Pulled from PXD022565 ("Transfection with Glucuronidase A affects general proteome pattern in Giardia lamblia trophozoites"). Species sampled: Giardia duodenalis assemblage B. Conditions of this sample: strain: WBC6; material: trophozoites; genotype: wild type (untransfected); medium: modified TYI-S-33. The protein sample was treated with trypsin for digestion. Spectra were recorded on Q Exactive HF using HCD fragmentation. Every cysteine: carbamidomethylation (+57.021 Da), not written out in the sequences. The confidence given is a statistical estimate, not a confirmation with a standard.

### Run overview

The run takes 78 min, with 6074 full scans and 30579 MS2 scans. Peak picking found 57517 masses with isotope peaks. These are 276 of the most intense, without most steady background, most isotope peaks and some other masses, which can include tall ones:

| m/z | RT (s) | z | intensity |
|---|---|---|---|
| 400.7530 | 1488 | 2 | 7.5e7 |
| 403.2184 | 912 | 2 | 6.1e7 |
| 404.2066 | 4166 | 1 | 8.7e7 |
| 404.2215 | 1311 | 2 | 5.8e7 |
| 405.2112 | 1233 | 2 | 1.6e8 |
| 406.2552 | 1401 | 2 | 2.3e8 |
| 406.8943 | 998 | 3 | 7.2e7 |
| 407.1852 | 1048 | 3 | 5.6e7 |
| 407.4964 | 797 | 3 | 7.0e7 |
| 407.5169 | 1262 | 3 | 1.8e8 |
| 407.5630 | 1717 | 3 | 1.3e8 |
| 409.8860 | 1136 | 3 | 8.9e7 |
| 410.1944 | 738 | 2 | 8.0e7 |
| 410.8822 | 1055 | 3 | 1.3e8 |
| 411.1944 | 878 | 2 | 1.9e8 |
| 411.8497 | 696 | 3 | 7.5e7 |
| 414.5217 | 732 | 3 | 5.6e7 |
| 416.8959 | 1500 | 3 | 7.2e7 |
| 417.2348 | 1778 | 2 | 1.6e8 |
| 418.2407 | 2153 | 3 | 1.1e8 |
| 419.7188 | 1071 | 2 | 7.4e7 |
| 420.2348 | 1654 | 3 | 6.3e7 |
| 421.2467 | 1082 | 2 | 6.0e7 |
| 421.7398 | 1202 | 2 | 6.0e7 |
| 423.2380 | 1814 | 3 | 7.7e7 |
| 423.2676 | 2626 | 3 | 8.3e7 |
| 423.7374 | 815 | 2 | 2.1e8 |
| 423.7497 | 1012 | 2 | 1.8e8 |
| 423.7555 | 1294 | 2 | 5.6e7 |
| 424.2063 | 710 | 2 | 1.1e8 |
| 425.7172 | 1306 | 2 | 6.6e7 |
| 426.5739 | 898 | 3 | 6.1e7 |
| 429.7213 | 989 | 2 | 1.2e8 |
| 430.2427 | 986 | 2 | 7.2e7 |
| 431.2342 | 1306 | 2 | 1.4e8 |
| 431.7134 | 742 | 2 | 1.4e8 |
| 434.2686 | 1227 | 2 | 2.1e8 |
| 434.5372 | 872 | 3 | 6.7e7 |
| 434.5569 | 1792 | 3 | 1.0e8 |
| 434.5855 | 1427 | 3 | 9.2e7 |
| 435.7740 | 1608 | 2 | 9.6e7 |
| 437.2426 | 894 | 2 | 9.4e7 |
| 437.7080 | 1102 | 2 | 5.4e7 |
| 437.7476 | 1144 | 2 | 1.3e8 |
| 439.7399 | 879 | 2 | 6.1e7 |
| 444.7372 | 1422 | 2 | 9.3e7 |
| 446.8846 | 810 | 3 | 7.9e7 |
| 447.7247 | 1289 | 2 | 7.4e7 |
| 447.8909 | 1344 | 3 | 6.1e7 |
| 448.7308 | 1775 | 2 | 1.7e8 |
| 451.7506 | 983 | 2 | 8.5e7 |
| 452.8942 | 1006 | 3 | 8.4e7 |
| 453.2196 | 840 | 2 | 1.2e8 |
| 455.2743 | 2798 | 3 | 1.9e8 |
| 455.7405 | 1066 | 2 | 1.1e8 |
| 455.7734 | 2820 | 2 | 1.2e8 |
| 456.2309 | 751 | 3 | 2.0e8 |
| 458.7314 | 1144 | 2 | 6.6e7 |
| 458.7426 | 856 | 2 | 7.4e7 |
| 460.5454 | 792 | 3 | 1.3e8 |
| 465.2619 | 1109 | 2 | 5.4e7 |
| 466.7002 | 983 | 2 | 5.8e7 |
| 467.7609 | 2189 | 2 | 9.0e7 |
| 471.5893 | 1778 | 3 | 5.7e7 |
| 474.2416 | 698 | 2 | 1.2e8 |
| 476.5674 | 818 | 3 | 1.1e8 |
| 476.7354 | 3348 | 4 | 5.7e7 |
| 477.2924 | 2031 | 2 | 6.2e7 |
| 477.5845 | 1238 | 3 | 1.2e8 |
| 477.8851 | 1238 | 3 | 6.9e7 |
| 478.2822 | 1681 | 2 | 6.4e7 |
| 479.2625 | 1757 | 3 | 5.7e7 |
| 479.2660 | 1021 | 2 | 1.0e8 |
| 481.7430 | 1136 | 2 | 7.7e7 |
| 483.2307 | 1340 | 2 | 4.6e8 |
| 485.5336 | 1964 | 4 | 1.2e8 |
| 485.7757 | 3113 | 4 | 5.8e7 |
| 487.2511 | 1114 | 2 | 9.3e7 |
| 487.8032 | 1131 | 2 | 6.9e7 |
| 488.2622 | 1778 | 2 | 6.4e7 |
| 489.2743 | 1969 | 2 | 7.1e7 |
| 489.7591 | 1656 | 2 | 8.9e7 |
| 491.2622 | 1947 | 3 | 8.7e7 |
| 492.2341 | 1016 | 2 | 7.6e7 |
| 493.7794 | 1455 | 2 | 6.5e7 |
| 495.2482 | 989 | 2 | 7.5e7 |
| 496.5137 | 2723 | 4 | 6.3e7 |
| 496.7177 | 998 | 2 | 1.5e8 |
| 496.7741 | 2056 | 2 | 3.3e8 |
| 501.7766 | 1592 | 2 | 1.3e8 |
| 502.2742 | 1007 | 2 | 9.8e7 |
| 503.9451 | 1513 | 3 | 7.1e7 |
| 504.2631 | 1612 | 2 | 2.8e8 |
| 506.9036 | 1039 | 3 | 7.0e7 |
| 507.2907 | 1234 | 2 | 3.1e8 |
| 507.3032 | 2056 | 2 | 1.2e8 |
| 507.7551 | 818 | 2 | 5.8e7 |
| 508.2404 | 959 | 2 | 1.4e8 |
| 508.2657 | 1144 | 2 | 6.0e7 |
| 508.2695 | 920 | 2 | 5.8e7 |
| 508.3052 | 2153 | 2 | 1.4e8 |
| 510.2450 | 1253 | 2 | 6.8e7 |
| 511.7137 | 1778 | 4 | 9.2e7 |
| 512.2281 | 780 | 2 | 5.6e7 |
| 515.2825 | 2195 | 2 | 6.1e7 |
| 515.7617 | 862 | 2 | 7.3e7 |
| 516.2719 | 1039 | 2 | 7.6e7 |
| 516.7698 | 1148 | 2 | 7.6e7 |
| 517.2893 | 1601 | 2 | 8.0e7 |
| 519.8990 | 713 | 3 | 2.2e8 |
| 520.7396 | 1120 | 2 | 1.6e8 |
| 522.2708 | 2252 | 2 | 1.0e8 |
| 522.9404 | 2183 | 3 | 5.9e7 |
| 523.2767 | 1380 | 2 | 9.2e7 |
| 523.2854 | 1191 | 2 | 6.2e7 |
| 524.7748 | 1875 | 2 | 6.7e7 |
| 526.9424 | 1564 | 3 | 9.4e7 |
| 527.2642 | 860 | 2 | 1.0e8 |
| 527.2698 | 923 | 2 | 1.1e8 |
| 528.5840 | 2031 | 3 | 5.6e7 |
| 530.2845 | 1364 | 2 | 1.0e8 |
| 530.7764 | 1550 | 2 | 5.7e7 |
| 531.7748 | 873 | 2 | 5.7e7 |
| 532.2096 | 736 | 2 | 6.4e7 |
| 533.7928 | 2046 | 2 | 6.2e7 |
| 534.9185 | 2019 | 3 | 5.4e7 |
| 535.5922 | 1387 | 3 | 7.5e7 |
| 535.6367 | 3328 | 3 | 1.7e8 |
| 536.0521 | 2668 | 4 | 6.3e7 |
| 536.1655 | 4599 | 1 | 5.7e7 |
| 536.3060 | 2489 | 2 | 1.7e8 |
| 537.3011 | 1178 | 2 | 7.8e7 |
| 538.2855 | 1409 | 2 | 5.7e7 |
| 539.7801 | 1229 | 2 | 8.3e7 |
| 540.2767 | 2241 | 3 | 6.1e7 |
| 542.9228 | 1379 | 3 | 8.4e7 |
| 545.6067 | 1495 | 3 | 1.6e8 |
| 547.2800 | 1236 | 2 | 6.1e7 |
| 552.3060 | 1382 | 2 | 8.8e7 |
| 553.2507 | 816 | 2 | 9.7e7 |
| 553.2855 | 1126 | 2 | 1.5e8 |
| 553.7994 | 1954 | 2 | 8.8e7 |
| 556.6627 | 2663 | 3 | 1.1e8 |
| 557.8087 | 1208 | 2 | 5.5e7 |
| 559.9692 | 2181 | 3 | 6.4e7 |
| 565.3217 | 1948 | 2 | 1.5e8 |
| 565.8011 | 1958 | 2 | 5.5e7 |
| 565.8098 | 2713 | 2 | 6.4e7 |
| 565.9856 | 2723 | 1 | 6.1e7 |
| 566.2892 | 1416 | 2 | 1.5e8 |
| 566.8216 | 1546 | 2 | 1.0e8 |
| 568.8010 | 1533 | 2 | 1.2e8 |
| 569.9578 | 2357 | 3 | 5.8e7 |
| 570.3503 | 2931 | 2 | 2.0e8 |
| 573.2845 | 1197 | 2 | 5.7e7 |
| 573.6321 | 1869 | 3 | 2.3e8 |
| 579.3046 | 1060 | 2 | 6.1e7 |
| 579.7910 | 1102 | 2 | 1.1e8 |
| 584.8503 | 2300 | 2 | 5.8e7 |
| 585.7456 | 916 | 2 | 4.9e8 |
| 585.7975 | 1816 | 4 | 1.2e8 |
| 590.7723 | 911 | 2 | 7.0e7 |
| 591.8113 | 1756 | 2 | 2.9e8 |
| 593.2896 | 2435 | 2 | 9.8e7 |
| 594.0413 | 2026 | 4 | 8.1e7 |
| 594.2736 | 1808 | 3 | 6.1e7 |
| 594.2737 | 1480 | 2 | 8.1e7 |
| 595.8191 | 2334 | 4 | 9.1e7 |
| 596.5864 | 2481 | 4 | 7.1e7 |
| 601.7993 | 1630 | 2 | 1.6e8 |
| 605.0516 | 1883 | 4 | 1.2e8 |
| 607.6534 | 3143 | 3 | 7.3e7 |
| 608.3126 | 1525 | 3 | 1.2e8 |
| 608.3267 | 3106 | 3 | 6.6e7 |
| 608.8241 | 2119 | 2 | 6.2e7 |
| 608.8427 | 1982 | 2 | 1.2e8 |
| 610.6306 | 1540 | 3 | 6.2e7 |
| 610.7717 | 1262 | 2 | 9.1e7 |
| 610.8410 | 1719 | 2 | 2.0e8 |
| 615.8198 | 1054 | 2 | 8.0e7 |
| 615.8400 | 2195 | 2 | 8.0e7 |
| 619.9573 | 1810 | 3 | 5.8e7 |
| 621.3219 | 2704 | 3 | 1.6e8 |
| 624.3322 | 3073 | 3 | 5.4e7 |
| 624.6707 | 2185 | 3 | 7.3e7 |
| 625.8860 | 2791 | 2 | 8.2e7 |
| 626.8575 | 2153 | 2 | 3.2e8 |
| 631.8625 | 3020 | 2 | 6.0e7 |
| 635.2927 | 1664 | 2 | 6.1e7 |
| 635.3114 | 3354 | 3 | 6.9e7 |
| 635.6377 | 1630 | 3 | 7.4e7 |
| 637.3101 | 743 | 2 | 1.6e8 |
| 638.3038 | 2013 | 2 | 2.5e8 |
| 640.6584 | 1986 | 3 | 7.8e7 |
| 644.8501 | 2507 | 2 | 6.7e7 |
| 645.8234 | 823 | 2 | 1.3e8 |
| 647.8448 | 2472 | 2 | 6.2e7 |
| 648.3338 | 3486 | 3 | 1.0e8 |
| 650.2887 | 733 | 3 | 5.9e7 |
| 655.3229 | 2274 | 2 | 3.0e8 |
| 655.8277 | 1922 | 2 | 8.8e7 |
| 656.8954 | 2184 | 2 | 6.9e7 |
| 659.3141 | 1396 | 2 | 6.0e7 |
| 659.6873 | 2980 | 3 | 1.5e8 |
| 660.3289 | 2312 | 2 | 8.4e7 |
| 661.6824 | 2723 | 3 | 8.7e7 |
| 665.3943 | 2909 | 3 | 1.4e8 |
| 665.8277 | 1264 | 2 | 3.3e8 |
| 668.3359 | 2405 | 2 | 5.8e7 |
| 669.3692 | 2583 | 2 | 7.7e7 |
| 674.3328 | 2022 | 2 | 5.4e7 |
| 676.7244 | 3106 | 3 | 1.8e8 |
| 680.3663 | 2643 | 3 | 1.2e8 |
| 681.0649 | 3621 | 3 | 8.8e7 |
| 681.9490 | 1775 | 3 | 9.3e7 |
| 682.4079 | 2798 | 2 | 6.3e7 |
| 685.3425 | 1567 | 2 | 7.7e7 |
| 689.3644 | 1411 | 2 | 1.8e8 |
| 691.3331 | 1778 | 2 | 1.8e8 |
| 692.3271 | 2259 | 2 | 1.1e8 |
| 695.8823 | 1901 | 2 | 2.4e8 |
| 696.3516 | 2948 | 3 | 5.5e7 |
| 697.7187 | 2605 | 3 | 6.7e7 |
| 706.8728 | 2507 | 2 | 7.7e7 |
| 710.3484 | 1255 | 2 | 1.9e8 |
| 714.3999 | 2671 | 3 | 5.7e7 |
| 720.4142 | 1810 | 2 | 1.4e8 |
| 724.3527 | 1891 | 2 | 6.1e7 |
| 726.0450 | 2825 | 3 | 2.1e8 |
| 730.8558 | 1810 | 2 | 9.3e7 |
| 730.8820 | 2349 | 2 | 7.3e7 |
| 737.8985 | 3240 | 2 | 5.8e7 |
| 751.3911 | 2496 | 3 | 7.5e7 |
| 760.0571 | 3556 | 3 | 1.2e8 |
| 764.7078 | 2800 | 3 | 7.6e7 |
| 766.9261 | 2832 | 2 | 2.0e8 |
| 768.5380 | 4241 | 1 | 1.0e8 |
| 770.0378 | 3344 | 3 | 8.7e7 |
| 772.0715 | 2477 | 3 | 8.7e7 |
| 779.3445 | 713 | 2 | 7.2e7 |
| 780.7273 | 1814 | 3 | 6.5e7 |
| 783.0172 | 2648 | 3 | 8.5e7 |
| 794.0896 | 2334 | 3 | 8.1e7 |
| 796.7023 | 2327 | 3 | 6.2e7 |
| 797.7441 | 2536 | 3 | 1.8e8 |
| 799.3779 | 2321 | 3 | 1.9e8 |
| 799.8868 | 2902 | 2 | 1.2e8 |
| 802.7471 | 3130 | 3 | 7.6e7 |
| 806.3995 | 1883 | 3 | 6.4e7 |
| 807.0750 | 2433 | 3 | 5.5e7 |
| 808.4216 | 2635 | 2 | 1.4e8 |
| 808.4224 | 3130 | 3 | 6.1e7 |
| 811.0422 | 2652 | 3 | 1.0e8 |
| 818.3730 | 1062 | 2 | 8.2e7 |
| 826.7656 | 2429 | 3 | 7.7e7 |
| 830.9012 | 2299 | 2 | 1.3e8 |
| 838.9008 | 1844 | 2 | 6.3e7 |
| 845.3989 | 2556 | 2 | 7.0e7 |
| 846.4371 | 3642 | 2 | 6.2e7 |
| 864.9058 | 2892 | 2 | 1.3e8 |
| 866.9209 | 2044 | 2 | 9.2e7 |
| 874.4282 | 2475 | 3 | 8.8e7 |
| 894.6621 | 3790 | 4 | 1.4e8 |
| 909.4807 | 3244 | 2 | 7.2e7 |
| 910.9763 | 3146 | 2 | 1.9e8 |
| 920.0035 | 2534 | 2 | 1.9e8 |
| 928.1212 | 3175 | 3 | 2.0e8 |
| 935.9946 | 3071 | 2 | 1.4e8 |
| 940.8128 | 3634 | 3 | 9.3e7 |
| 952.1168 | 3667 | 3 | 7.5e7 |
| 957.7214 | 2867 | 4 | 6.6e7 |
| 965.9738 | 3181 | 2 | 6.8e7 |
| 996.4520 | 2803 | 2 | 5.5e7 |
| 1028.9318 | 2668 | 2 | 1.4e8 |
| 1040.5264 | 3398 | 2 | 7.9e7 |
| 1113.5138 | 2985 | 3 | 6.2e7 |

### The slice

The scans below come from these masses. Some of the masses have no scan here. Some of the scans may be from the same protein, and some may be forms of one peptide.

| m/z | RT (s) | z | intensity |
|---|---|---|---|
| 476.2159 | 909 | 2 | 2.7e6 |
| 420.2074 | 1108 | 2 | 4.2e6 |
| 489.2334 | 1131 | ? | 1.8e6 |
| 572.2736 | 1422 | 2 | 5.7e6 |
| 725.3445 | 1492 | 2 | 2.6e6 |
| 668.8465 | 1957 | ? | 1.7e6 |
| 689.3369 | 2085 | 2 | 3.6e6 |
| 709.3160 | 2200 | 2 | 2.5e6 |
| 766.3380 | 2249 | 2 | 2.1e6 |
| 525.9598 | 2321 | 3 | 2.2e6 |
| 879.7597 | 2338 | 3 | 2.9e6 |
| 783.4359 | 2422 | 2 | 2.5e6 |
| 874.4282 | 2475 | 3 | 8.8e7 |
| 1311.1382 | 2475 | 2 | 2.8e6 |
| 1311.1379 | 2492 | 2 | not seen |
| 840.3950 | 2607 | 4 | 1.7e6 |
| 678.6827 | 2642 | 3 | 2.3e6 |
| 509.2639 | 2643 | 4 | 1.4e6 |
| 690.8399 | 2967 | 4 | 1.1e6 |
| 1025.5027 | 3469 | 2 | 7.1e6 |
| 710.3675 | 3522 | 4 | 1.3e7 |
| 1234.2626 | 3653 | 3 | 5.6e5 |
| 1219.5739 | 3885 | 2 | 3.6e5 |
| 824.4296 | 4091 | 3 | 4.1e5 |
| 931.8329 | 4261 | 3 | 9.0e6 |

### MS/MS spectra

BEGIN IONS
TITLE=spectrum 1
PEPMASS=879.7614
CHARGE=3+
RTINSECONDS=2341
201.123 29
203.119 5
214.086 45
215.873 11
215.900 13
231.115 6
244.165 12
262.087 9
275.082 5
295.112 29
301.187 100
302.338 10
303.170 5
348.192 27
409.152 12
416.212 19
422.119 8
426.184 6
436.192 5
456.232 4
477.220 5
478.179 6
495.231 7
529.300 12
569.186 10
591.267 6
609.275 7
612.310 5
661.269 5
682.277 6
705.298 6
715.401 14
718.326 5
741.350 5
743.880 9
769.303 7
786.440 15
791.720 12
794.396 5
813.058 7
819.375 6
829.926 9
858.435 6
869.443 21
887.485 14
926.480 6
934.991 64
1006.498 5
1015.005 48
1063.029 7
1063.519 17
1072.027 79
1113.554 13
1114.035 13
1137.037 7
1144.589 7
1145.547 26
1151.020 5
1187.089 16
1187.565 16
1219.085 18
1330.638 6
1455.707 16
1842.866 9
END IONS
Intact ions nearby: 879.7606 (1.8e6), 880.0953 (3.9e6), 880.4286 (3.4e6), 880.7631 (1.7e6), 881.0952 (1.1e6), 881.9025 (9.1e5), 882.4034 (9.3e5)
Top hit: SIFM[+15.9949]NCLPATRGEEQTASVIDGPK, 98%
Matched peaks: y3 at 301.19; y20(2+) at 1072.03; y18(2+) at 934.99; y19(2+) at 1015.01; b2 at 201.12; int FM[+15.9949] at 295.11; b3 at 348.19; y21(2+) at 1145.55; y17-18(2+) at 869.44; y4 at 416.21; y22(2+) at 1219.09; y20-17(2+) at 1063.52; y22-64(2+) at 1187.09; y8 at 786.44; y9 at 887.49; y7 at 715.40; y21-64(2+) at 1113.55; int FM[+15.9949]N at 409.15; y5 at 529.30; y2 at 244.17; int FM[+15.9949]NC at 569.19; y16(2+) at 829.93; int M[+15.9949]N at 262.09; y14(2+) at 743.88; int M[+15.9949]NC at 422.12; y22(3+) at 813.06; b5 at 609.28; y11 at 1144.59; y20-18(2+) at 1063.03; b4 at 495.23; y21-17(2+) at 1137.04; b6 at 769.30; y13 at 1330.64; y18-17(2+) at 926.48; b5-18 at 591.27; int NC at 275.08; y19-17(2+) at 1006.50; int PATRGE at 612.31; y15(2+) at 794.40; b4-18 at 477.22

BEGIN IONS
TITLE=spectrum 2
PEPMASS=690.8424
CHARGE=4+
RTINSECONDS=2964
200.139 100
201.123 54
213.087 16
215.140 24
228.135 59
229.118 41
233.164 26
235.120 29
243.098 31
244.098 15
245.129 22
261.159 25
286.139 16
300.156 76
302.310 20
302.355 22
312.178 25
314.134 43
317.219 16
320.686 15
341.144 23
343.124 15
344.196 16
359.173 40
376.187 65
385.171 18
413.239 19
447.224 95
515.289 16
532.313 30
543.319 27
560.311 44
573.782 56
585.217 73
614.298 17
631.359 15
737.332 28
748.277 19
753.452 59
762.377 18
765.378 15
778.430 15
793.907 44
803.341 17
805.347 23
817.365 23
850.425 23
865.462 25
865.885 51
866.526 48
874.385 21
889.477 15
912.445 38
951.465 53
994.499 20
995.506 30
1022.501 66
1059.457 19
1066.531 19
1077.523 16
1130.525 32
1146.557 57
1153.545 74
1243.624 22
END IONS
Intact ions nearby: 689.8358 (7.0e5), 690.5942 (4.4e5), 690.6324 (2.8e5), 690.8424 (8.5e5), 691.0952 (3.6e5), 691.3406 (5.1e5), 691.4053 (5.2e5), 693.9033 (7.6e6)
Top hit: DKSVLPLLYPDQEDPHFEGFDAVK isolated at M+1, 90%
Matched peaks: int PDQED at 585.22; b7 at 753.45; y10 at 1146.56; y10(2+) at 573.78; y15(2+) at 865.89; b8 at 866.53; b3-17 at 314.13; y8 at 912.45; b5 at 543.32; b6-17(2+) at 312.18; y14(2+) at 817.37; int PDQ at 341.14; y3 at 317.22; int DAV at 286.14; y7 at 765.38; b6(2+) at 320.69

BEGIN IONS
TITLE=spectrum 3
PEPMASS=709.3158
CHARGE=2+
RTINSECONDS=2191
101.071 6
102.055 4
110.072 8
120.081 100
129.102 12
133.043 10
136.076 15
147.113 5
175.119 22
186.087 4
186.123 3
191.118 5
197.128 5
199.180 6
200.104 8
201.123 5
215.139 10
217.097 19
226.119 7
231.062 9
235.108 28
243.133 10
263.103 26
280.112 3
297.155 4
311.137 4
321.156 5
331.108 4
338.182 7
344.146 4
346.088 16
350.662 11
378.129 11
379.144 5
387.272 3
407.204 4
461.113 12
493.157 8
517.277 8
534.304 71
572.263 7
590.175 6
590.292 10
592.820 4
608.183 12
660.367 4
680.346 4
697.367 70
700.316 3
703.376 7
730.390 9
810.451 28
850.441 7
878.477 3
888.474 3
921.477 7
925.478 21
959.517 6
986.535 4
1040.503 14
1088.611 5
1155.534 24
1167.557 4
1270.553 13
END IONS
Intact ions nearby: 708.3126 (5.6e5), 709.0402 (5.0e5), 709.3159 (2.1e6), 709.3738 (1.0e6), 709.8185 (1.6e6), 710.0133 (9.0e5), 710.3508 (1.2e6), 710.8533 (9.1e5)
Top hit: FDDDDIYPVYR, 99%
Matched peaks: Imm-F at 120.08; y4 at 534.30; y5 at 697.37; a2 at 235.11; y6 at 810.45; b2 at 263.10; y9 at 1155.53; y1 at 175.12; y7 at 925.48; int DDD at 346.09; Imm-Y at 136.08; y8 at 1040.50; y10 at 1270.55; int DDDD at 461.11; b5 at 608.18; b3 at 378.13; int DD at 231.06; y4-17 at 517.28; b4 at 493.16; y2 at 338.18; b5-18 at 590.18; int PV at 197.13; y2-17 at 321.16; int DDI at 344.15; y5-17 at 680.35; prec-18(2+) at 700.32

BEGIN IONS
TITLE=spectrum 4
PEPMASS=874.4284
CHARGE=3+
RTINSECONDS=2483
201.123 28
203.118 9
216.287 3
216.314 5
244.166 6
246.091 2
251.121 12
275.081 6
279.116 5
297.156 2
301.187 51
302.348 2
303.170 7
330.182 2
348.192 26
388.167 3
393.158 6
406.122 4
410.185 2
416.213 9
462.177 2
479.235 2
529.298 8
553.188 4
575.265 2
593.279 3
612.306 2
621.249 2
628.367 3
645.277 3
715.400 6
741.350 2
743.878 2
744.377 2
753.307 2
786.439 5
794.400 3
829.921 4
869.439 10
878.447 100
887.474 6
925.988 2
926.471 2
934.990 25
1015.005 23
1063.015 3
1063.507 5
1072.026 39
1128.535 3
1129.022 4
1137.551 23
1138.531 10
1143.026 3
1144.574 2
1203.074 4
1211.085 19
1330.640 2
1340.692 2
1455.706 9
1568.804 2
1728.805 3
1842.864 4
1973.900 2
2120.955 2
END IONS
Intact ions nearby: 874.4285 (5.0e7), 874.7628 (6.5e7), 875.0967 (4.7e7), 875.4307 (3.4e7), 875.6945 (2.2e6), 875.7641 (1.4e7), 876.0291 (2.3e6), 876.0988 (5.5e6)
Relative to scan 1, this peptide measures about 16.00 Da lighter. Recurring here: that scan's y11, y13, y14(2+), y15(2+), y16(2+), y18(2+), y19(2+) and y20(2+). Moved by the same mass, divided by the ion's charge: scan 1's b4 to 479.24, b5 to 593.28, b6 to 753.31, y21(2+) to 1137.55, y22(2+) to 1211.09.
Top hit: SIFMNCLPATRGEEQTASVIDGPK, 99%
Matched peaks: y17(2+) at 878.45; y3 at 301.19; y20(2+) at 1072.03; b2 at 201.12; b3 at 348.19; y18(2+) at 934.99; y21(2+) at 1137.55; y19(2+) at 1015.01; y22(2+) at 1211.09; int FM-28 at 251.12; y17-18(2+) at 869.44; y4 at 416.21; y5 at 529.30; y2 at 244.17; y9 at 887.47; int FMN at 393.16; y7 at 715.40; int NC at 275.08; y8 at 786.44; y20-17(2+) at 1063.51; int FM at 279.12; int MNC at 406.12; int FMNC at 553.19; y21-17(2+) at 1129.02; y16(2+) at 829.92; y15(2+) at 794.40; int NCL at 388.17; y6 at 628.37; y21-18(2+) at 1128.54; y20-18(2+) at 1063.02; b5 at 593.28; b6 at 753.31; y11 at 1144.57; y18-18(2+) at 925.99; b3-18 at 330.18; y14(2+)+i at 744.38; int MN at 246.09; y14(2+) at 743.88; b4 at 479.24; y13 at 1330.64; y18-17(2+) at 926.47; b5-18 at 575.27; int PATRGE at 612.31

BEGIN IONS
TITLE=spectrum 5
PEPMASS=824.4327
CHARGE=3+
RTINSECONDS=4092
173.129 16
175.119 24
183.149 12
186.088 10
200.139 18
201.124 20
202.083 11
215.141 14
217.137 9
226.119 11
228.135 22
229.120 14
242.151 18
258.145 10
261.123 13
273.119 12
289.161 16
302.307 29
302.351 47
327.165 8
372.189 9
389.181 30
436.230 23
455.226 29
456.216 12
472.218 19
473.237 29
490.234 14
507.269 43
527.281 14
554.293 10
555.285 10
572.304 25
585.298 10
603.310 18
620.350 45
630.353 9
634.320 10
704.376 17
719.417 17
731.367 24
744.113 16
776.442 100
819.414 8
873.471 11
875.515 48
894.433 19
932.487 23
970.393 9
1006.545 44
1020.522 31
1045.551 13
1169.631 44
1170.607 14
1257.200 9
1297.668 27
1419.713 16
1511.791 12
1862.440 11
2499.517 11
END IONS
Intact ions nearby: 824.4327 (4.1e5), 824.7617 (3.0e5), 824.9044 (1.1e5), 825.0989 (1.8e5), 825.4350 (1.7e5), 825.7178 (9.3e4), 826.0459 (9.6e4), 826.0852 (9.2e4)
Top hit: SLSNAVPYQTLQYMVGVIAFGGR, 99%
Matched peaks: y8 at 776.44; y9 at 875.52; y6 at 620.35; y11 at 1169.63; y10 at 1006.55; y5 at 507.27; int PYQ at 389.18; b5 at 473.24; b5-18 at 455.23; y12 at 1297.67; b6 at 572.30; int PYQTLQ at 731.37; y1 at 175.12; y4 at 436.23; b2 at 201.12; int PYQTL at 603.31; int LQ at 242.15; y7 at 719.42; a2 at 173.13; y3 at 289.16; int TL at 215.14; y5-17 at 490.23; int PY at 261.12; y14 at 1511.79; b5-17 at 456.22; int SNA at 273.12; int SN at 202.08; b6-18 at 554.29; b6-17 at 555.29; int NA at 186.09; int SNAV at 372.19

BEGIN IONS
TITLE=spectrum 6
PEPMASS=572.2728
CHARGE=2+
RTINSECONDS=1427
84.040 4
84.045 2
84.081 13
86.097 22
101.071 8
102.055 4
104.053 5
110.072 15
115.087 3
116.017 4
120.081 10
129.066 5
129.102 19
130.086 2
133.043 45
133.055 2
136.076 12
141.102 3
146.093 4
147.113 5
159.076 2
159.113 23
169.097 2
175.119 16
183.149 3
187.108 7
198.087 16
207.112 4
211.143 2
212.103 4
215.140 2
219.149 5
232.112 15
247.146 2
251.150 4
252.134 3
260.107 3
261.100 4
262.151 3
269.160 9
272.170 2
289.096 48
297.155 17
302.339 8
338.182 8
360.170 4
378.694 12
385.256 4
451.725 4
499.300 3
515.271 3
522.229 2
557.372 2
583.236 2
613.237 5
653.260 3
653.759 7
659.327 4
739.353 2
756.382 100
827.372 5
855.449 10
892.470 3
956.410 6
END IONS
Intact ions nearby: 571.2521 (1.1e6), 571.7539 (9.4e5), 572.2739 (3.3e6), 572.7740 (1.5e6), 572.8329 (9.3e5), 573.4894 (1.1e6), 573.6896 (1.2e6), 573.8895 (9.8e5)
Top hit: GACVPCNPIR, 99%
Matched peaks: y6 at 756.38; b3 at 289.10; Imm-C(cam) at 133.04; Imm-L/I at 86.10; y1 at 175.12; int CV-28 at 232.11; y6(2+) at 378.69; y7 at 855.45; a2 at 101.07; b2 at 129.07; y5 at 659.33; y3 at 385.26; a3 at 261.10; int NP at 212.10; int PI-28 at 183.15; int CV at 260.11; y4 at 499.30; y6-17 at 739.35; int PI at 211.14

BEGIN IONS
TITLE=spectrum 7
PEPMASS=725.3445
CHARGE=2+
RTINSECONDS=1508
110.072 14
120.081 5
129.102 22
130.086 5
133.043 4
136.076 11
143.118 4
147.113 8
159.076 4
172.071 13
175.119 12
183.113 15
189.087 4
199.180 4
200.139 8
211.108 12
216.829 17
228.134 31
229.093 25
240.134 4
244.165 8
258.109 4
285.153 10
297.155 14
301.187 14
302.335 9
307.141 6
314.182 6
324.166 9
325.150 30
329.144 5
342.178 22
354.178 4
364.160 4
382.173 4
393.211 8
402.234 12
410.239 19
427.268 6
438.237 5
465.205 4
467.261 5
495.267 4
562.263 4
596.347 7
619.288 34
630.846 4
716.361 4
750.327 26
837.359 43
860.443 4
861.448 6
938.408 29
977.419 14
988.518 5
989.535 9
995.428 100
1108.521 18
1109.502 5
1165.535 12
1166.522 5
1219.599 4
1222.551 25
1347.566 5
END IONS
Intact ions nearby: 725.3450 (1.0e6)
Top hit: LNGGLGTSMGCTGPK, 99%
Matched peaks: y10 at 995.43; y8 at 837.36; y6 at 619.29; b2 at 228.13; b4-17 at 325.15; y9 at 938.41; y7 at 750.33; y13 at 1222.55; int NGG at 229.09; y1-18 at 129.10; b4 at 342.18; y11 at 1108.52; y3 at 301.19; y10-18 at 977.42; int NG at 172.07; y4 at 402.23; y12 at 1165.54; b2-17 at 211.11; b3 at 285.15; b4-18 at 324.17; y2 at 244.17; a2 at 200.14; y1 at 147.11; a4 at 314.18; b5-17 at 438.24; y1-17 at 130.09; int GT at 159.08; int TS at 189.09; Imm-C(cam) at 133.04; y5 at 562.26

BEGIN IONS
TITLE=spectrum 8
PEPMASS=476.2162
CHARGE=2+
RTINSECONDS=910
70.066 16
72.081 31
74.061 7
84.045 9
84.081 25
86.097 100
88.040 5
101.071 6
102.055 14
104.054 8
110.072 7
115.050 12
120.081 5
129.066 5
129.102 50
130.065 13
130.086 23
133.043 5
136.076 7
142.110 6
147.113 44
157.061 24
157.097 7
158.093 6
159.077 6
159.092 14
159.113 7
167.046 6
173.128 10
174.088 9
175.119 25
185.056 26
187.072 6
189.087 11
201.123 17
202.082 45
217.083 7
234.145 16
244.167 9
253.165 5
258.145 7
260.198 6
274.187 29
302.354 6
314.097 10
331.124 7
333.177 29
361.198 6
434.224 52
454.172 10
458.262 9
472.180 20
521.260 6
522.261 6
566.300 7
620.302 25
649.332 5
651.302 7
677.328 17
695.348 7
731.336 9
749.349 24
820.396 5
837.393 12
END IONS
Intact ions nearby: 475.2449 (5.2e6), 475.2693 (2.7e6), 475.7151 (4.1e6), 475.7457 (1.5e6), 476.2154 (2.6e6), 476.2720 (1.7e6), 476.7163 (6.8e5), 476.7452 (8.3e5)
Top hit: SNEWTGEK isolated at M+1, 99%
Matched peaks: y4 at 434.22; y1-18 at 129.10; b2 at 202.08; y1 at 147.11; y3 at 333.18; b2-17 at 185.06; Imm-K-17 at 84.08; y5 at 620.30; y6 at 749.35; y1-17 at 130.09; Imm-W at 159.09; Imm-E at 102.06; b3-17 at 314.10; y6-18 at 731.34; Imm-E-18 at 84.05; a2 at 174.09; y2-18 at 258.15; b3 at 331.12; Imm-T at 74.06

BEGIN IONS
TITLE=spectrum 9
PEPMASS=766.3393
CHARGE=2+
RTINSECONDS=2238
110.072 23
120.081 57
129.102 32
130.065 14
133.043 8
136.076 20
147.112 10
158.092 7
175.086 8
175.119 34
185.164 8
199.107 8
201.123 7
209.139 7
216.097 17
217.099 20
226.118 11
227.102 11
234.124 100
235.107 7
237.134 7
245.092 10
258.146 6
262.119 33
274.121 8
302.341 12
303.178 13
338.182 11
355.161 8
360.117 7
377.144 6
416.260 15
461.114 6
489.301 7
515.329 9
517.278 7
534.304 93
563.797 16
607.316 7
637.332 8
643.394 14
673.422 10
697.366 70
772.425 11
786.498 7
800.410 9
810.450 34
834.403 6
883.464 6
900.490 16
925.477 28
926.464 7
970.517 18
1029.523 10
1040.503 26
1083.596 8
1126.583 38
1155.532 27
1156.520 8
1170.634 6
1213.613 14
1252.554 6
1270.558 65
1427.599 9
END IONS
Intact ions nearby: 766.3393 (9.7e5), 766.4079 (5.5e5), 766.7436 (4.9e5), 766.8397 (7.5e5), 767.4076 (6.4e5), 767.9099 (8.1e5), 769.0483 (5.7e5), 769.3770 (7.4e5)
Compared with scan 3, the neutral mass is about 114.05 Da heavier. The peaks in common include that scan's y2, y4, y5, y6, y7, y8, y9 and y10. Shifted by that mass: scan 3's b2 to 377.14 (b3 here).
Top hit: NFDDDDIYPVYR, 99%
Matched peaks: a2 at 234.12; y4 at 534.30; y5 at 697.37; y10 at 1270.56; Imm-F at 120.08; y6 at 810.45; y1 at 175.12; b2 at 262.12; y7 at 925.48; y9 at 1155.53; y8 at 1040.50; Imm-Y at 136.08; y2 at 338.18; b2-17 at 245.09; y4-17 at 517.28; y1-17 at 158.09; b3-17 at 360.12; int DDDD at 461.11; y10-18 at 1252.55; b3 at 377.14

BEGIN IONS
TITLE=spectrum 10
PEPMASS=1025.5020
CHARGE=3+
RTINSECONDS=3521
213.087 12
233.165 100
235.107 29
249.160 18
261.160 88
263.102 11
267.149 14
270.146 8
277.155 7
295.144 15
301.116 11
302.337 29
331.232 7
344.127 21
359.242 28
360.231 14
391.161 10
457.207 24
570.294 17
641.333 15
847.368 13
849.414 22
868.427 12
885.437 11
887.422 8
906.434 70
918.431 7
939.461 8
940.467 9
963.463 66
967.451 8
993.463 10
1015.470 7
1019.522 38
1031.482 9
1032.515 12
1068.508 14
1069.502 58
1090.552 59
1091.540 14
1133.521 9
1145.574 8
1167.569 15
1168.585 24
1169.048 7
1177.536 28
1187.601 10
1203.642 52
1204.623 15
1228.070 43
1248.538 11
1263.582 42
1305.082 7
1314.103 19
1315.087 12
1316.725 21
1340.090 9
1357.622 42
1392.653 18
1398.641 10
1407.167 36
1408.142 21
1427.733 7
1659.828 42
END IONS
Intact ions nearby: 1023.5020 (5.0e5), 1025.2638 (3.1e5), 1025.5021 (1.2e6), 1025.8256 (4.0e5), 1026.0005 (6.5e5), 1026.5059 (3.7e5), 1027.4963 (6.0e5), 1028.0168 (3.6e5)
Top hit: FIVSTATSEPDYRVDSCIFTYFDLAR isolated at M+1, 90%
Matched peaks: a2 at 233.17; b2 at 261.16; y15(2+) at 963.46; y17(2+) at 1069.50; y20(2+) at 1228.07; y23(2+) at 1357.62; y21(2+) at 1263.58; y24(2+) at 1407.17; int FD-28 at 235.11; y19(2+) at 1177.54; y3 at 359.24; y22(2+) at 1314.10; y11 at 1392.65; b3 at 360.23; y7-17 at 868.43; y8 at 1032.52; int PD at 213.09; int FD at 263.10; y7 at 885.44; y24-17(2+) at 1398.64; y8-17 at 1015.47; y22-18(2+) at 1305.08

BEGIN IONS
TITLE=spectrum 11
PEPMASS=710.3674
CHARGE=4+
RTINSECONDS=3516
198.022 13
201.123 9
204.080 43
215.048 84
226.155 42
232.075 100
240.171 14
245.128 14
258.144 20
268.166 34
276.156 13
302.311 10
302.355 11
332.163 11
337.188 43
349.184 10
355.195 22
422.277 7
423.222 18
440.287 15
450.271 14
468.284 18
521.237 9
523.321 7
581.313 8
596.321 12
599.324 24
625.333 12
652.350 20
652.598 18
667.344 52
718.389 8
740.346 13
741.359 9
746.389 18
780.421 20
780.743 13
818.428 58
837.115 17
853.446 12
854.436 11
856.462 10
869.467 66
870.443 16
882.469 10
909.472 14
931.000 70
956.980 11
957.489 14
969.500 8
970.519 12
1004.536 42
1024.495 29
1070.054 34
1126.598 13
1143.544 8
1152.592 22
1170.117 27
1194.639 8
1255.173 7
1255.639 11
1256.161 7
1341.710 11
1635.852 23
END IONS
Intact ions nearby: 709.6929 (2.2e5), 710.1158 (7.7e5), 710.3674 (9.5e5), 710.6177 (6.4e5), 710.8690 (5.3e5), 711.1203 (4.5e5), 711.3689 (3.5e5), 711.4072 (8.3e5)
Top hit: ACPGLSLMFPKPLCIKDELPFFEK isolated at M+1, 99%
Matched peaks: b2 at 232.08; y15(2+) at 931.00; y22(3+) at 869.47; y13(2+) at 818.43; y5 at 667.34; a2 at 204.08; int PK at 226.16; y16(2+) at 1004.54; y17(2+) at 1070.05; int PGL at 268.17; y8 at 1024.50; y19(2+) at 1170.12; int PGLSLM at 599.32; y13 at 1635.85; int PGLS at 355.20; y9 at 1152.59; y2-18 at 258.14; y6 at 780.42; y22(4+) at 652.35; y3 at 423.22; y22(4+)+i at 652.60; int PGLSL at 468.28; y21(3+) at 837.12; y7 at 909.47; int FP at 245.13; y18(2+) at 1126.60; y2 at 276.16; int PKPLC at 596.32; int SLM at 332.16; y14(2+) at 882.47; int LS at 201.12; int PFFE at 521.24; y21(2+) at 1255.17

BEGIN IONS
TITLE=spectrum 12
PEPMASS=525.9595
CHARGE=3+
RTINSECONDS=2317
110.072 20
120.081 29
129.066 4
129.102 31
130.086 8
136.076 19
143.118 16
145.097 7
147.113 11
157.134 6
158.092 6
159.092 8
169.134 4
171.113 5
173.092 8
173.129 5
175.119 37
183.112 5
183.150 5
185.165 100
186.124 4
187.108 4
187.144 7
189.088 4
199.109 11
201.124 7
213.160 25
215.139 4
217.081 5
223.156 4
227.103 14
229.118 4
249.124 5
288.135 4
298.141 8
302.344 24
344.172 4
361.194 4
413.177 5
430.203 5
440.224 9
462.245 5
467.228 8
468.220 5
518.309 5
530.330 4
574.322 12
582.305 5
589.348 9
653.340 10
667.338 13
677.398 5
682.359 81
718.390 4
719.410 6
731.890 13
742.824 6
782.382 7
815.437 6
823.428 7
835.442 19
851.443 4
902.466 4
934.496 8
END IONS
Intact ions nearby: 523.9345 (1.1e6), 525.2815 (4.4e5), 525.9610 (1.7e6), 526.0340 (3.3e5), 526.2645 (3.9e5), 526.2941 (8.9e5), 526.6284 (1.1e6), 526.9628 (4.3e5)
Top hit: LVSEGRVPYITWR, 99%
Matched peaks: a2 at 185.17; y11(2+) at 682.36; y1 at 175.12; b2 at 213.16; Imm-Y at 136.08; y6 at 835.44; y12(2+) at 731.89; y9(2+) at 574.32; Imm-W at 159.09; int IT-28 at 187.14; y1-17 at 158.09; y3 at 462.25; int SE at 217.08; int SEGR at 430.20; int SE-28 at 189.09; y2-17 at 344.17; int TW at 288.14; int IT at 215.14; y2 at 361.19; int VS at 187.11

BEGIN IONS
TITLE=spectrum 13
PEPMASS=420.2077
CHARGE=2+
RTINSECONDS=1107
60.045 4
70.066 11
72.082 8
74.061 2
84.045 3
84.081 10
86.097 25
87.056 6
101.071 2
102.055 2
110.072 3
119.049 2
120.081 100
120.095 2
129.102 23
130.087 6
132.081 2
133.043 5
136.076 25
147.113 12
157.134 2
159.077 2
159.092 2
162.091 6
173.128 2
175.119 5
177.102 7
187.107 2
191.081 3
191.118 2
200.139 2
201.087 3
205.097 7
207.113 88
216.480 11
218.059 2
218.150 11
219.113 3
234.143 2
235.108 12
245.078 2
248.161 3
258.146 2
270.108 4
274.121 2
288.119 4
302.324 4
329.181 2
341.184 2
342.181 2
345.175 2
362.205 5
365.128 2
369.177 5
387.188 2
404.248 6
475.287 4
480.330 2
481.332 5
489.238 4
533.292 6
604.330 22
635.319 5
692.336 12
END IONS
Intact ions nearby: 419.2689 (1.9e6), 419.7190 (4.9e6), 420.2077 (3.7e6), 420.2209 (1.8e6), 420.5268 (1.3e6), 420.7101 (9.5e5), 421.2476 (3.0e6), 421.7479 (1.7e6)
Top hit: FGCLNTK, 70%; or FGCINTK, 25%
Matched peaks (top candidate): Imm-F at 120.08; Imm-L/I at 86.10; y1-18 at 129.10; y6 at 692.34; y1 at 147.11; Imm-K-17 at 84.08; b2 at 205.10; a2 at 177.10; y1-17 at 130.09; Imm-N at 87.06; y5 at 635.32; y3 at 362.21; Imm-C(cam) at 133.04; y4 at 475.29; y2 at 248.16; b3 at 365.13; Imm-T at 74.06; y3-17 at 345.18; int LNT at 329.18

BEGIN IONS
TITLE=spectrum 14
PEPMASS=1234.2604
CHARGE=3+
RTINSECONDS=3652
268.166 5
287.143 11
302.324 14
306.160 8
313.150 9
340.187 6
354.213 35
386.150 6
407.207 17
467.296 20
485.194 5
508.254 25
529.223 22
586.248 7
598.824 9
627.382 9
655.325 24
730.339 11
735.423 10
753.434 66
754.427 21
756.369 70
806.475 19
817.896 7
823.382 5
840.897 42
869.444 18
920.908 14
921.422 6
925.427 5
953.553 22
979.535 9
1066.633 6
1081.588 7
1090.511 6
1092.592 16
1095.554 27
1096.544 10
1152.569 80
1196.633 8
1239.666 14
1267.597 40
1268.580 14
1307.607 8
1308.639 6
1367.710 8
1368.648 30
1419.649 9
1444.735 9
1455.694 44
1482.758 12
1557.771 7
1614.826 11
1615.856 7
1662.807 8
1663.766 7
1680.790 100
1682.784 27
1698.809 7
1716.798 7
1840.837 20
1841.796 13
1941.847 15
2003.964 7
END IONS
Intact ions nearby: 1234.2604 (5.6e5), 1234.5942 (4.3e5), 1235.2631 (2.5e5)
Top hit: unassigned

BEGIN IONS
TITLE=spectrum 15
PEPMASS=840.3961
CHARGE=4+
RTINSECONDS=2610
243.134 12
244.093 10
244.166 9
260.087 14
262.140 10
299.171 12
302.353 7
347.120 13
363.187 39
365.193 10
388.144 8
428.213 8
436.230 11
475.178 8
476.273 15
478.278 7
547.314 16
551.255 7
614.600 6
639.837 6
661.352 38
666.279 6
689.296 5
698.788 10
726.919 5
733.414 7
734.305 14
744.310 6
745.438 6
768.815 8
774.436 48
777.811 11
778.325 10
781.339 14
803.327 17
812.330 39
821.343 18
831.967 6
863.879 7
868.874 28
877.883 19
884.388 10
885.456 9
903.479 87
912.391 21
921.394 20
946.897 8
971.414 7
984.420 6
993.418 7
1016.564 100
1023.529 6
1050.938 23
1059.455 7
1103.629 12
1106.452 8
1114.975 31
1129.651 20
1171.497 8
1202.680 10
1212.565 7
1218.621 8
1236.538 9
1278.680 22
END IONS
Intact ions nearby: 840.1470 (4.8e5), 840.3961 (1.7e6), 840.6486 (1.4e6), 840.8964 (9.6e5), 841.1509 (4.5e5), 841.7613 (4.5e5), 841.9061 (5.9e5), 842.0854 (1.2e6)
Top hit: AQVHDDAFSHGACASSLSSGDQLLEINALTDK isolated at M+1, 99%
Matched peaks: y9 at 1016.56; y8 at 903.48; y7 at 774.44; y3 at 363.19; b16-18(2+) at 812.33; y6 at 661.35; b22(2+) at 1114.98; b17-18(2+) at 868.87; b21(2+) at 1050.94; b18-18(2+) at 912.39; b18(2+) at 921.39; y10 at 1129.65; b17(2+) at 877.88; b16(2+) at 821.34; y5 at 547.31; y4 at 476.27; int SGD at 260.09; b14(2+) at 734.31; b23(3+) at 781.34; int SSGD at 347.12; b3 at 299.17; int LE at 243.13; b15(2+) at 777.81; b4 at 436.23; y2 at 262.14; int DQ at 244.09; int QVH at 365.19; b13(2+) at 698.79; b8 at 884.39; y8-18 at 885.46; b12 at 1236.54; b15-18(2+) at 768.82; int SGDQ at 388.14; int EINA at 428.21; b23(2+) at 1171.50; b22-17(2+) at 1106.45; b9 at 971.41; b5 at 551.26; b20(2+) at 993.42; b6 at 666.28; b18(3+) at 614.60; b20-18(2+) at 984.42

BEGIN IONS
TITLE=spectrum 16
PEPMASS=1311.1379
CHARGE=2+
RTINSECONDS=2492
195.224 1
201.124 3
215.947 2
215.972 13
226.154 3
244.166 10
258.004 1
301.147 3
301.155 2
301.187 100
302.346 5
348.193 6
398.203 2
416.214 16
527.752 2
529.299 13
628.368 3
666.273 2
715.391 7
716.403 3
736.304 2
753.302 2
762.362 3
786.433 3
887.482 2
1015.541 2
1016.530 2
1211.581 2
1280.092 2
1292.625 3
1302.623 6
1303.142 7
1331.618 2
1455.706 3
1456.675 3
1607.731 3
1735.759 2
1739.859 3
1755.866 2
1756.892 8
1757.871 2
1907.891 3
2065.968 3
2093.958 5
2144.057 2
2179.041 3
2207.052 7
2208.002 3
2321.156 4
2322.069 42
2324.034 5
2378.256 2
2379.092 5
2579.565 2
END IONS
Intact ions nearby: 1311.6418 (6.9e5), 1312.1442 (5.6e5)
The same neutral mass as scan 4, at another charge and at about the same time. The peaks in common include scan 4's y2, y3, y4, y5, y6, y7, y8 and y9.
Top hit: SIFMNCLPATRGEEQTASVIDGPK, 99%
Matched peaks: y3 at 301.19; y4 at 416.21; y5 at 529.30; y2 at 244.17; y7 at 715.39; prec-17(2+) at 1302.62; b3 at 348.19; y2-18 at 226.15; y8 at 786.43; y6 at 628.37; b2 at 201.12; y9 at 887.48; y17 at 1755.87; y10 at 1015.54; b12-17 at 1331.62; y4-18 at 398.20; b6 at 753.30

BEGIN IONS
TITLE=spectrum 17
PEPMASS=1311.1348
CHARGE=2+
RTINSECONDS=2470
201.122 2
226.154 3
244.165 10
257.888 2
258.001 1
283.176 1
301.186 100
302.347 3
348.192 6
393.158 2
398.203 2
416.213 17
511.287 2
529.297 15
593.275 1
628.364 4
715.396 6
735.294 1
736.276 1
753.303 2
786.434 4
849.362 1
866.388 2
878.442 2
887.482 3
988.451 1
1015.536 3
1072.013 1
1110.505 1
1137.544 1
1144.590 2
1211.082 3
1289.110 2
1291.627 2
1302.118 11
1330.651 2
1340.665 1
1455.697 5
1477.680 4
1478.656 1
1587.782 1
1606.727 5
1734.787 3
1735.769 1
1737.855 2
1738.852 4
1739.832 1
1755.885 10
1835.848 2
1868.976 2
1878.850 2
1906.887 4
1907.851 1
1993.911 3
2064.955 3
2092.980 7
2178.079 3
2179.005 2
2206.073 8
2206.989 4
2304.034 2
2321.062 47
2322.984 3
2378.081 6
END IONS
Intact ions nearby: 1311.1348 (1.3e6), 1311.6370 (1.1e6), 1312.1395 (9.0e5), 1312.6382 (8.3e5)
Same precursor as scan 16 and at about the same time. Shared peaks include that scan's y4, y5, y6, y7, y8, y9, y10 and y17.
Top hit: SIFMNCLPATRGEEQTASVIDGPK, 99%
Matched peaks: y3 at 301.19; b21 at 2321.06; y4 at 416.21; y5 at 529.30; prec-18(2+) at 1302.12; y17 at 1755.89; y2 at 244.17; b20 at 2206.07; b19 at 2092.98; y7 at 715.40; b3 at 348.19; b22 at 2378.08; b14 at 1606.73; b13 at 1477.68; y8 at 786.43; b17 at 1906.89; y6 at 628.36; y17-17 at 1738.85; y10 at 1015.54; b15 at 1734.79; y9 at 887.48; y2-18 at 226.15; y22(2+) at 1211.08; b18 at 1993.91; b6 at 753.30; y11 at 1144.59; b11 at 1291.63; y13 at 1330.65; b16 at 1835.85; y5-18 at 511.29; b2 at 201.12; y17(2+) at 878.44; y17-18 at 1737.86; b21-17 at 2304.03; int FMN at 393.16; y4-18 at 398.20; b7 at 866.39; y18 at 1868.98; y3-18 at 283.18; b5 at 593.28; b7-17 at 849.36; b18-18(2+) at 988.45; b6-18 at 735.29; b6-17 at 736.28; y21(2+) at 1137.54; y20(2+) at 1072.01; y15 at 1587.78

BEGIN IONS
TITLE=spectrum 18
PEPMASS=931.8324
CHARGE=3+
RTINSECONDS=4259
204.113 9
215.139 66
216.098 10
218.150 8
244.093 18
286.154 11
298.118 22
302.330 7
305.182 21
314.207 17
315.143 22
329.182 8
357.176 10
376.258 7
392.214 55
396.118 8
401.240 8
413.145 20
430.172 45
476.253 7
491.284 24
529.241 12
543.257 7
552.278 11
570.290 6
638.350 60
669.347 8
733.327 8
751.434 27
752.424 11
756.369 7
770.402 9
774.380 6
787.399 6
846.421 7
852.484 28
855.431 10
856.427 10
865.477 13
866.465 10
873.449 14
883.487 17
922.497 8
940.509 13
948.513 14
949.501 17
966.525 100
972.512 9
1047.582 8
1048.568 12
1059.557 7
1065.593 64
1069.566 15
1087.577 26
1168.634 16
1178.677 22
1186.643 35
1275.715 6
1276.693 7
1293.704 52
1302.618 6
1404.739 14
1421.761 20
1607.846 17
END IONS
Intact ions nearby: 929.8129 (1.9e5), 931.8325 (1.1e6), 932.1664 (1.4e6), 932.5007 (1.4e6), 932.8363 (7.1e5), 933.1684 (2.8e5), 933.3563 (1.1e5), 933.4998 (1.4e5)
Top hit: TLVSGPNTLGFVWQDLVNTIFVSSAK, 99%
Matched peaks: y9 at 966.53; b2 at 215.14; y10 at 1065.59; y6 at 638.35; y4 at 392.21; y12 at 1293.70; int WQD at 430.17; b12 at 1186.64; y8 at 852.48; y7 at 751.43; b11 at 1087.58; y5 at 491.28; int WQ at 315.14; y11 at 1178.68; y3 at 305.18; y13 at 1421.76; int QD at 244.09; b3 at 314.21; b9 at 883.49; y9-17 at 949.50; y14 at 1607.85; b11-18 at 1069.57; y9-18 at 948.51; y13-17 at 1404.74; b9-18 at 865.48; b10 at 940.51; int VWQD at 529.24; y10-17 at 1048.57; int VW at 286.15; b9-17 at 866.47; int QDL at 357.18; int NT at 216.10; b8 at 770.40; y2 at 218.15; b4 at 401.24; b10-18 at 922.50; int NTL at 329.18; y10-18 at 1047.58; int NTIF at 476.25; int WQDL at 543.26

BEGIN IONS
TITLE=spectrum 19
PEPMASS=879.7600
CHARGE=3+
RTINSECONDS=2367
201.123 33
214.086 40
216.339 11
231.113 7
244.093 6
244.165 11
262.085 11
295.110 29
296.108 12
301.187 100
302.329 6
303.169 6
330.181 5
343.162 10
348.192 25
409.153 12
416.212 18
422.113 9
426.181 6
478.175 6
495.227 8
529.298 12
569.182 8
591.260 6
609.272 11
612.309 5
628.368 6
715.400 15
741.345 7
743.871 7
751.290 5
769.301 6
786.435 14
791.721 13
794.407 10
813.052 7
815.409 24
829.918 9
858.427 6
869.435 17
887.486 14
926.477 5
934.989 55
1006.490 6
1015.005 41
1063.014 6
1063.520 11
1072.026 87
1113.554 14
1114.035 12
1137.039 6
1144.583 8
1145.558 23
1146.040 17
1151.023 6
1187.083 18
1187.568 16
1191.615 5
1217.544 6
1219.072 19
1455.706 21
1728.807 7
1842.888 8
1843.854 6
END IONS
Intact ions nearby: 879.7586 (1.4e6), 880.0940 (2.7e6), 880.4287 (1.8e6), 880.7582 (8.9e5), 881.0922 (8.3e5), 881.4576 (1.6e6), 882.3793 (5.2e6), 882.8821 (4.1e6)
Same precursor as scan 1 and at about the same time. Recurring here: that scan's y14(2+), y15(2+), y16(2+), y18(2+), y19(2+), y20(2+), y22(2+) and y22(3+).
Top hit: SIFM[+15.9949]NCLPATRGEEQTASVIDGPK, 98%
Matched peaks: y3 at 301.19; y20(2+) at 1072.03; y18(2+) at 934.99; y19(2+) at 1015.01; b2 at 201.12; int FM[+15.9949] at 295.11; b3 at 348.19; y22(2+) at 1219.07; y4 at 416.21; y22-64(2+) at 1187.08; y17-18(2+) at 869.44; y7 at 715.40; y8 at 786.44; y9 at 887.49; int FM[+15.9949]N at 409.15; y5 at 529.30; int M[+15.9949]N at 262.09; y20-17(2+) at 1063.52; b5 at 609.27; y2 at 244.17; y15(2+) at 794.41; y16(2+) at 829.92; int M[+15.9949]NC at 422.11; int FM[+15.9949]NC at 569.18; b4 at 495.23; y11 at 1144.58; y22(3+) at 813.05; y14(2+) at 743.87; y19-17(2+) at 1006.49; b5-18 at 591.26; y20-18(2+) at 1063.01; y6 at 628.37; prec-64(3+) at 858.43; y21-17(2+) at 1137.04; b6 at 769.30; b3-18 at 330.18; int PATRGE at 612.31; y18-17(2+) at 926.48; b6-18 at 751.29

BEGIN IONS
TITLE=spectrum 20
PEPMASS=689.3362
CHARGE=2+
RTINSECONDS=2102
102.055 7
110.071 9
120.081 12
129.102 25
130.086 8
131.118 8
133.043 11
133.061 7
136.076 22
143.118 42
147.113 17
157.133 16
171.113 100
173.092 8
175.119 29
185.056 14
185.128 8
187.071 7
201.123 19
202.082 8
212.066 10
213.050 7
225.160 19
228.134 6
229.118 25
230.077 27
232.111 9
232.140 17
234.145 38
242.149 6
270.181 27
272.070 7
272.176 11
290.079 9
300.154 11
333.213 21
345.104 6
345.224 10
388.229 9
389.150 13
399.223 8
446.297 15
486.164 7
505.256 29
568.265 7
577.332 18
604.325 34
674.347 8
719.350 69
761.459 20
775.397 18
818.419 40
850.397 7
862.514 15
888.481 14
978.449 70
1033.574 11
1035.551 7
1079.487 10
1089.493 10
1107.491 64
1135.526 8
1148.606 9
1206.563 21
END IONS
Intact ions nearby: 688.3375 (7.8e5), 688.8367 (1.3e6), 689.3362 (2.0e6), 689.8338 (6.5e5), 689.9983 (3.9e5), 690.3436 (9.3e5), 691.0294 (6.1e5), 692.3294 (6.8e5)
Top hit: DNDGNTALMLVSK, 99%
Matched peaks: y2 at 234.15; b2 at 230.08; y1-18 at 129.10; y3 at 333.21; y7 at 761.46; y5 at 577.33; y1 at 147.11; y4 at 446.30; y8 at 862.51; y10 at 1033.57; b2-18 at 212.07; y11 at 1148.61; a2 at 202.08; y1-17 at 130.09; b2-17 at 213.05; b3 at 345.10
Further peaks fit a co-eluting peptide: VAVECVDVCLGR (2+, m/z 688.84): b2 at 171.11; y1 at 175.12; y2 at 232.14; b3 at 270.18; y3 at 345.22; b4 at 399.22; y4 at 505.26; y5 at 604.33; y6 at 719.35; y7 at 818.42; y8 at 978.45; y9 at 1107.49; y10 at 1206.56

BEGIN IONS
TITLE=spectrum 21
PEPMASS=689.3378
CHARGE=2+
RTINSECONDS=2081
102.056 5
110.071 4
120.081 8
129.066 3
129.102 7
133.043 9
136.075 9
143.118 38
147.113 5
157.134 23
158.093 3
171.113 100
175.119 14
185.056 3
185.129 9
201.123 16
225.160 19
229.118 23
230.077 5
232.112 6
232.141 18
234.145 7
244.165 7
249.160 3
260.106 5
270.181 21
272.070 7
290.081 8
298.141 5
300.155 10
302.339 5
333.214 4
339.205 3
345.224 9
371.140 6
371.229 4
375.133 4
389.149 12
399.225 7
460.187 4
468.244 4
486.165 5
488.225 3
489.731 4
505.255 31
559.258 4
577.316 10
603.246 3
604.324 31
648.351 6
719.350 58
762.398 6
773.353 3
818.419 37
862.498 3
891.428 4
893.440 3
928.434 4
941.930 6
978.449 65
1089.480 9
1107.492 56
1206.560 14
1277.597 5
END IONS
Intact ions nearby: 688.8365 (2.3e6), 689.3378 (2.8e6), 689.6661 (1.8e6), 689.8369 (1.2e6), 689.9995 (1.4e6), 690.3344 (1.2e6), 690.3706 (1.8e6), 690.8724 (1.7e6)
Top hit: VAVECVDVCLGR isolated at M+1, 90%
Matched peaks: b2 at 171.11; y8 at 978.45; y6 at 719.35; y9 at 1107.49; a2 at 143.12; y7 at 818.42; y4 at 505.26; y5 at 604.32; int VE at 229.12; b3 at 270.18; y2 at 232.14; int VE-28 at 201.12; y1 at 175.12; y10 at 1206.56; int VEC at 389.15; int AVE at 300.16; y3 at 345.22; Imm-C(cam) at 133.04; y9-18 at 1089.48; int EC at 290.08; int EC-18 at 272.07; b4 at 399.23; int CV-28 at 232.11; int VEC-18 at 371.14; int CV at 260.11; y11 at 1277.60; Imm-E at 102.06; int AVEC at 460.19; a4 at 371.23; int CVD at 375.13; b5 at 559.26; y8(2+) at 489.73; b7 at 773.35; y4-17 at 488.23; y1-17 at 158.09

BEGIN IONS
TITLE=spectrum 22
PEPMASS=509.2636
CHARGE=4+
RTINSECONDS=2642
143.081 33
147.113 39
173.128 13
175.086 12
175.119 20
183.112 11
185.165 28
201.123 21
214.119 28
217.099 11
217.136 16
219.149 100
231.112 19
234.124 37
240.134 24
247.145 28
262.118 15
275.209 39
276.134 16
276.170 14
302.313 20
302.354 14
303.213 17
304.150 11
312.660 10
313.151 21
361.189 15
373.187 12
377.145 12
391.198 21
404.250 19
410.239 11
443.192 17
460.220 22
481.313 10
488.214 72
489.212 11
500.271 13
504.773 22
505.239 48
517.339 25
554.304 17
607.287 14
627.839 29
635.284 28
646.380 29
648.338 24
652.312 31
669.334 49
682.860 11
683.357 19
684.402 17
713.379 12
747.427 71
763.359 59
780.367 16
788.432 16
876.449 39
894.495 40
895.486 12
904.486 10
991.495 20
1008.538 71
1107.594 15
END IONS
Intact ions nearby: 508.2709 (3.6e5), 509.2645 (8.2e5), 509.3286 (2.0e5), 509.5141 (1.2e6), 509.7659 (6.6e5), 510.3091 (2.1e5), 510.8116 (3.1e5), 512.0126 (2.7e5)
Top hit: KFDNFQFVNFTEIEKK, 99%
Matched peaks: int FV-28 at 219.15; b4-17 at 488.21; y6 at 747.43; y8 at 1008.54; b4 at 505.24; y7 at 894.50; y2 at 275.21; y1 at 147.11; int NF-28 at 234.12; b5 at 652.31; y5 at 646.38; y10(2+) at 627.84; int VN at 214.12; b5-17 at 635.28; int FV at 247.15; y4 at 517.34; y8(2+) at 504.77; b3 at 391.20; y8-17 at 991.50; y11-17(2+) at 683.36; y3 at 404.25; y9(2+) at 554.30; b6 at 780.37; int FQ at 276.13; int FVN at 361.19; y9 at 1107.59; int NF at 262.12; b2 at 276.17; int EIEK at 500.27; b3-18 at 373.19; int FDN at 377.15; y11-18(2+) at 682.86

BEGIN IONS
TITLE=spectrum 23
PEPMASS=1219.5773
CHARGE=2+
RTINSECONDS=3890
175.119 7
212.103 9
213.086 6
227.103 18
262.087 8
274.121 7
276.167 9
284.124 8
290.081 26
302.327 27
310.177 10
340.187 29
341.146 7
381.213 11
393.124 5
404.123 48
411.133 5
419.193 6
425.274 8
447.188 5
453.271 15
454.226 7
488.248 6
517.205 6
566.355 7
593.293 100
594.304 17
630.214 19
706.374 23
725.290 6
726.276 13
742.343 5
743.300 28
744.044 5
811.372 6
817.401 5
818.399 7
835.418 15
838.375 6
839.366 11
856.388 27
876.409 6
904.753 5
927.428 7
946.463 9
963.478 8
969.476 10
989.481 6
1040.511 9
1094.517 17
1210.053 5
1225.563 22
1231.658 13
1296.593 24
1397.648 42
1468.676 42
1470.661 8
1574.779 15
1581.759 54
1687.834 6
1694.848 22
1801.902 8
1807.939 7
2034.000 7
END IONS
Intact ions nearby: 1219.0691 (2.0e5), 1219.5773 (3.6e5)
Top hit: CENPELILATAMMQELPDAYK isolated at M+1, 70%; or CENPELILATAMMQEIPDAYK isolated at M+1, 25%
Matched peaks (top candidate): y5 at 593.29; y14 at 1581.76; b3 at 404.12; y13 at 1468.68; y12 at 1397.65; int PEL at 340.19; b6 at 743.30; b7 at 856.39; b2 at 290.08; y11 at 1296.59; y6 at 706.37; y15 at 1694.85; y10 at 1225.56; b5 at 630.21; int PE at 227.10; y9 at 1094.52; y7 at 835.42; int PELI at 453.27; b6-17 at 726.28; b7-17 at 839.37; y3 at 381.21; y2 at 310.18; b8 at 969.48; b9 at 1040.51; y8-17 at 946.46; int NP at 212.10; y8 at 963.48; a2 at 262.09; int PDA at 284.12; int ENP at 341.15; y16 at 1807.94; y7-17 at 818.40; int PELIL at 566.36; y18 at 2034.00; int PD at 213.09; b7-18 at 838.38; b6-18 at 725.29; y7-18 at 817.40; prec-18(2+) at 1210.05; int PDAY at 447.19

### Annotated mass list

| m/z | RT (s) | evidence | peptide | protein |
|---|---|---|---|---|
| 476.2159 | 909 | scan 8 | SNEWTGEK isolated at M+1 | Phospholipid-binding Copine Family Protein (A0A132NYH7) |
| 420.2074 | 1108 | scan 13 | FGCLNTK (I or L uncertain) | Phospholipid-binding Copine Family Protein (A0A132NYH7) |
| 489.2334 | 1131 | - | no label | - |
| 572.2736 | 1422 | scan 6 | GACVPCNPIR | - |
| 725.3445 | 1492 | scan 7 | LNGGLGTSMGCTGPK | - |
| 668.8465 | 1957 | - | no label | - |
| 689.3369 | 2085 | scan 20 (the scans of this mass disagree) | DNDGNTALMLVSK | - |
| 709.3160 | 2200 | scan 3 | FDDDDIYPVYR | Phospholipid-binding Copine Family Protein (A0A132NYH7) |
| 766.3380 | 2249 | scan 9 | NFDDDDIYPVYR | Phospholipid-binding Copine Family Protein (A0A132NYH7) |
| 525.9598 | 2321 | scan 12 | LVSEGRVPYITWR | - |
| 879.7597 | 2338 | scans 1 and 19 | SIFM[+15.9949]NCLPATRGEEQTASVIDGPK | - |
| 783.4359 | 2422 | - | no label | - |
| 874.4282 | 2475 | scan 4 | SIFMNCLPATRGEEQTASVIDGPK | - |
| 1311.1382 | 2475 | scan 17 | SIFMNCLPATRGEEQTASVIDGPK | - |
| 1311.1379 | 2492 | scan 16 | SIFMNCLPATRGEEQTASVIDGPK | - |
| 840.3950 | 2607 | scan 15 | AQVHDDAFSHGACASSLSSGDQLLEINALTDK isolated at M+1 | - |
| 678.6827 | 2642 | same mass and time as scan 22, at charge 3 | KFDNFQFVNFTEIEKK | Phospholipid-binding Copine Family Protein (A0A132NYH7) |
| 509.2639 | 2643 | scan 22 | KFDNFQFVNFTEIEKK | Phospholipid-binding Copine Family Protein (A0A132NYH7) |
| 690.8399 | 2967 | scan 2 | DKSVLPLLYPDQEDPHFEGFDAVK isolated at M+1 | a variant or close relative of Phospholipid-binding Copine Family Protein (A0A132NYH7) |
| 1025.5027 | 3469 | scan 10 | FIVSTATSEPDYRVDSCIFTYFDLAR isolated at M+1 | - |
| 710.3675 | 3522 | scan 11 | ACPGLSLMFPKPLCIKDELPFFEK isolated at M+1 | - |
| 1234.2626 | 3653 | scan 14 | no label | - |
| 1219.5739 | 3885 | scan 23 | CENPELILATAMMQELPDAYK isolated at M+1 (I or L uncertain) | Phospholipid-binding Copine Family Protein (A0A132NYH7) |
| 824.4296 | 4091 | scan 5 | SLSNAVPYQTLQYMVGVIAFGGR | - |
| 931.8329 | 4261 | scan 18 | TLVSGPNTLGFVWQDLVNTIFVSSAK | - |

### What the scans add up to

- Scans 2, 3, 8, 9, 13, 22 and 23: 7 peptides of Phospholipid-binding Copine Family Protein (QR46_0841, A0A132NYH7) or of its close relatives.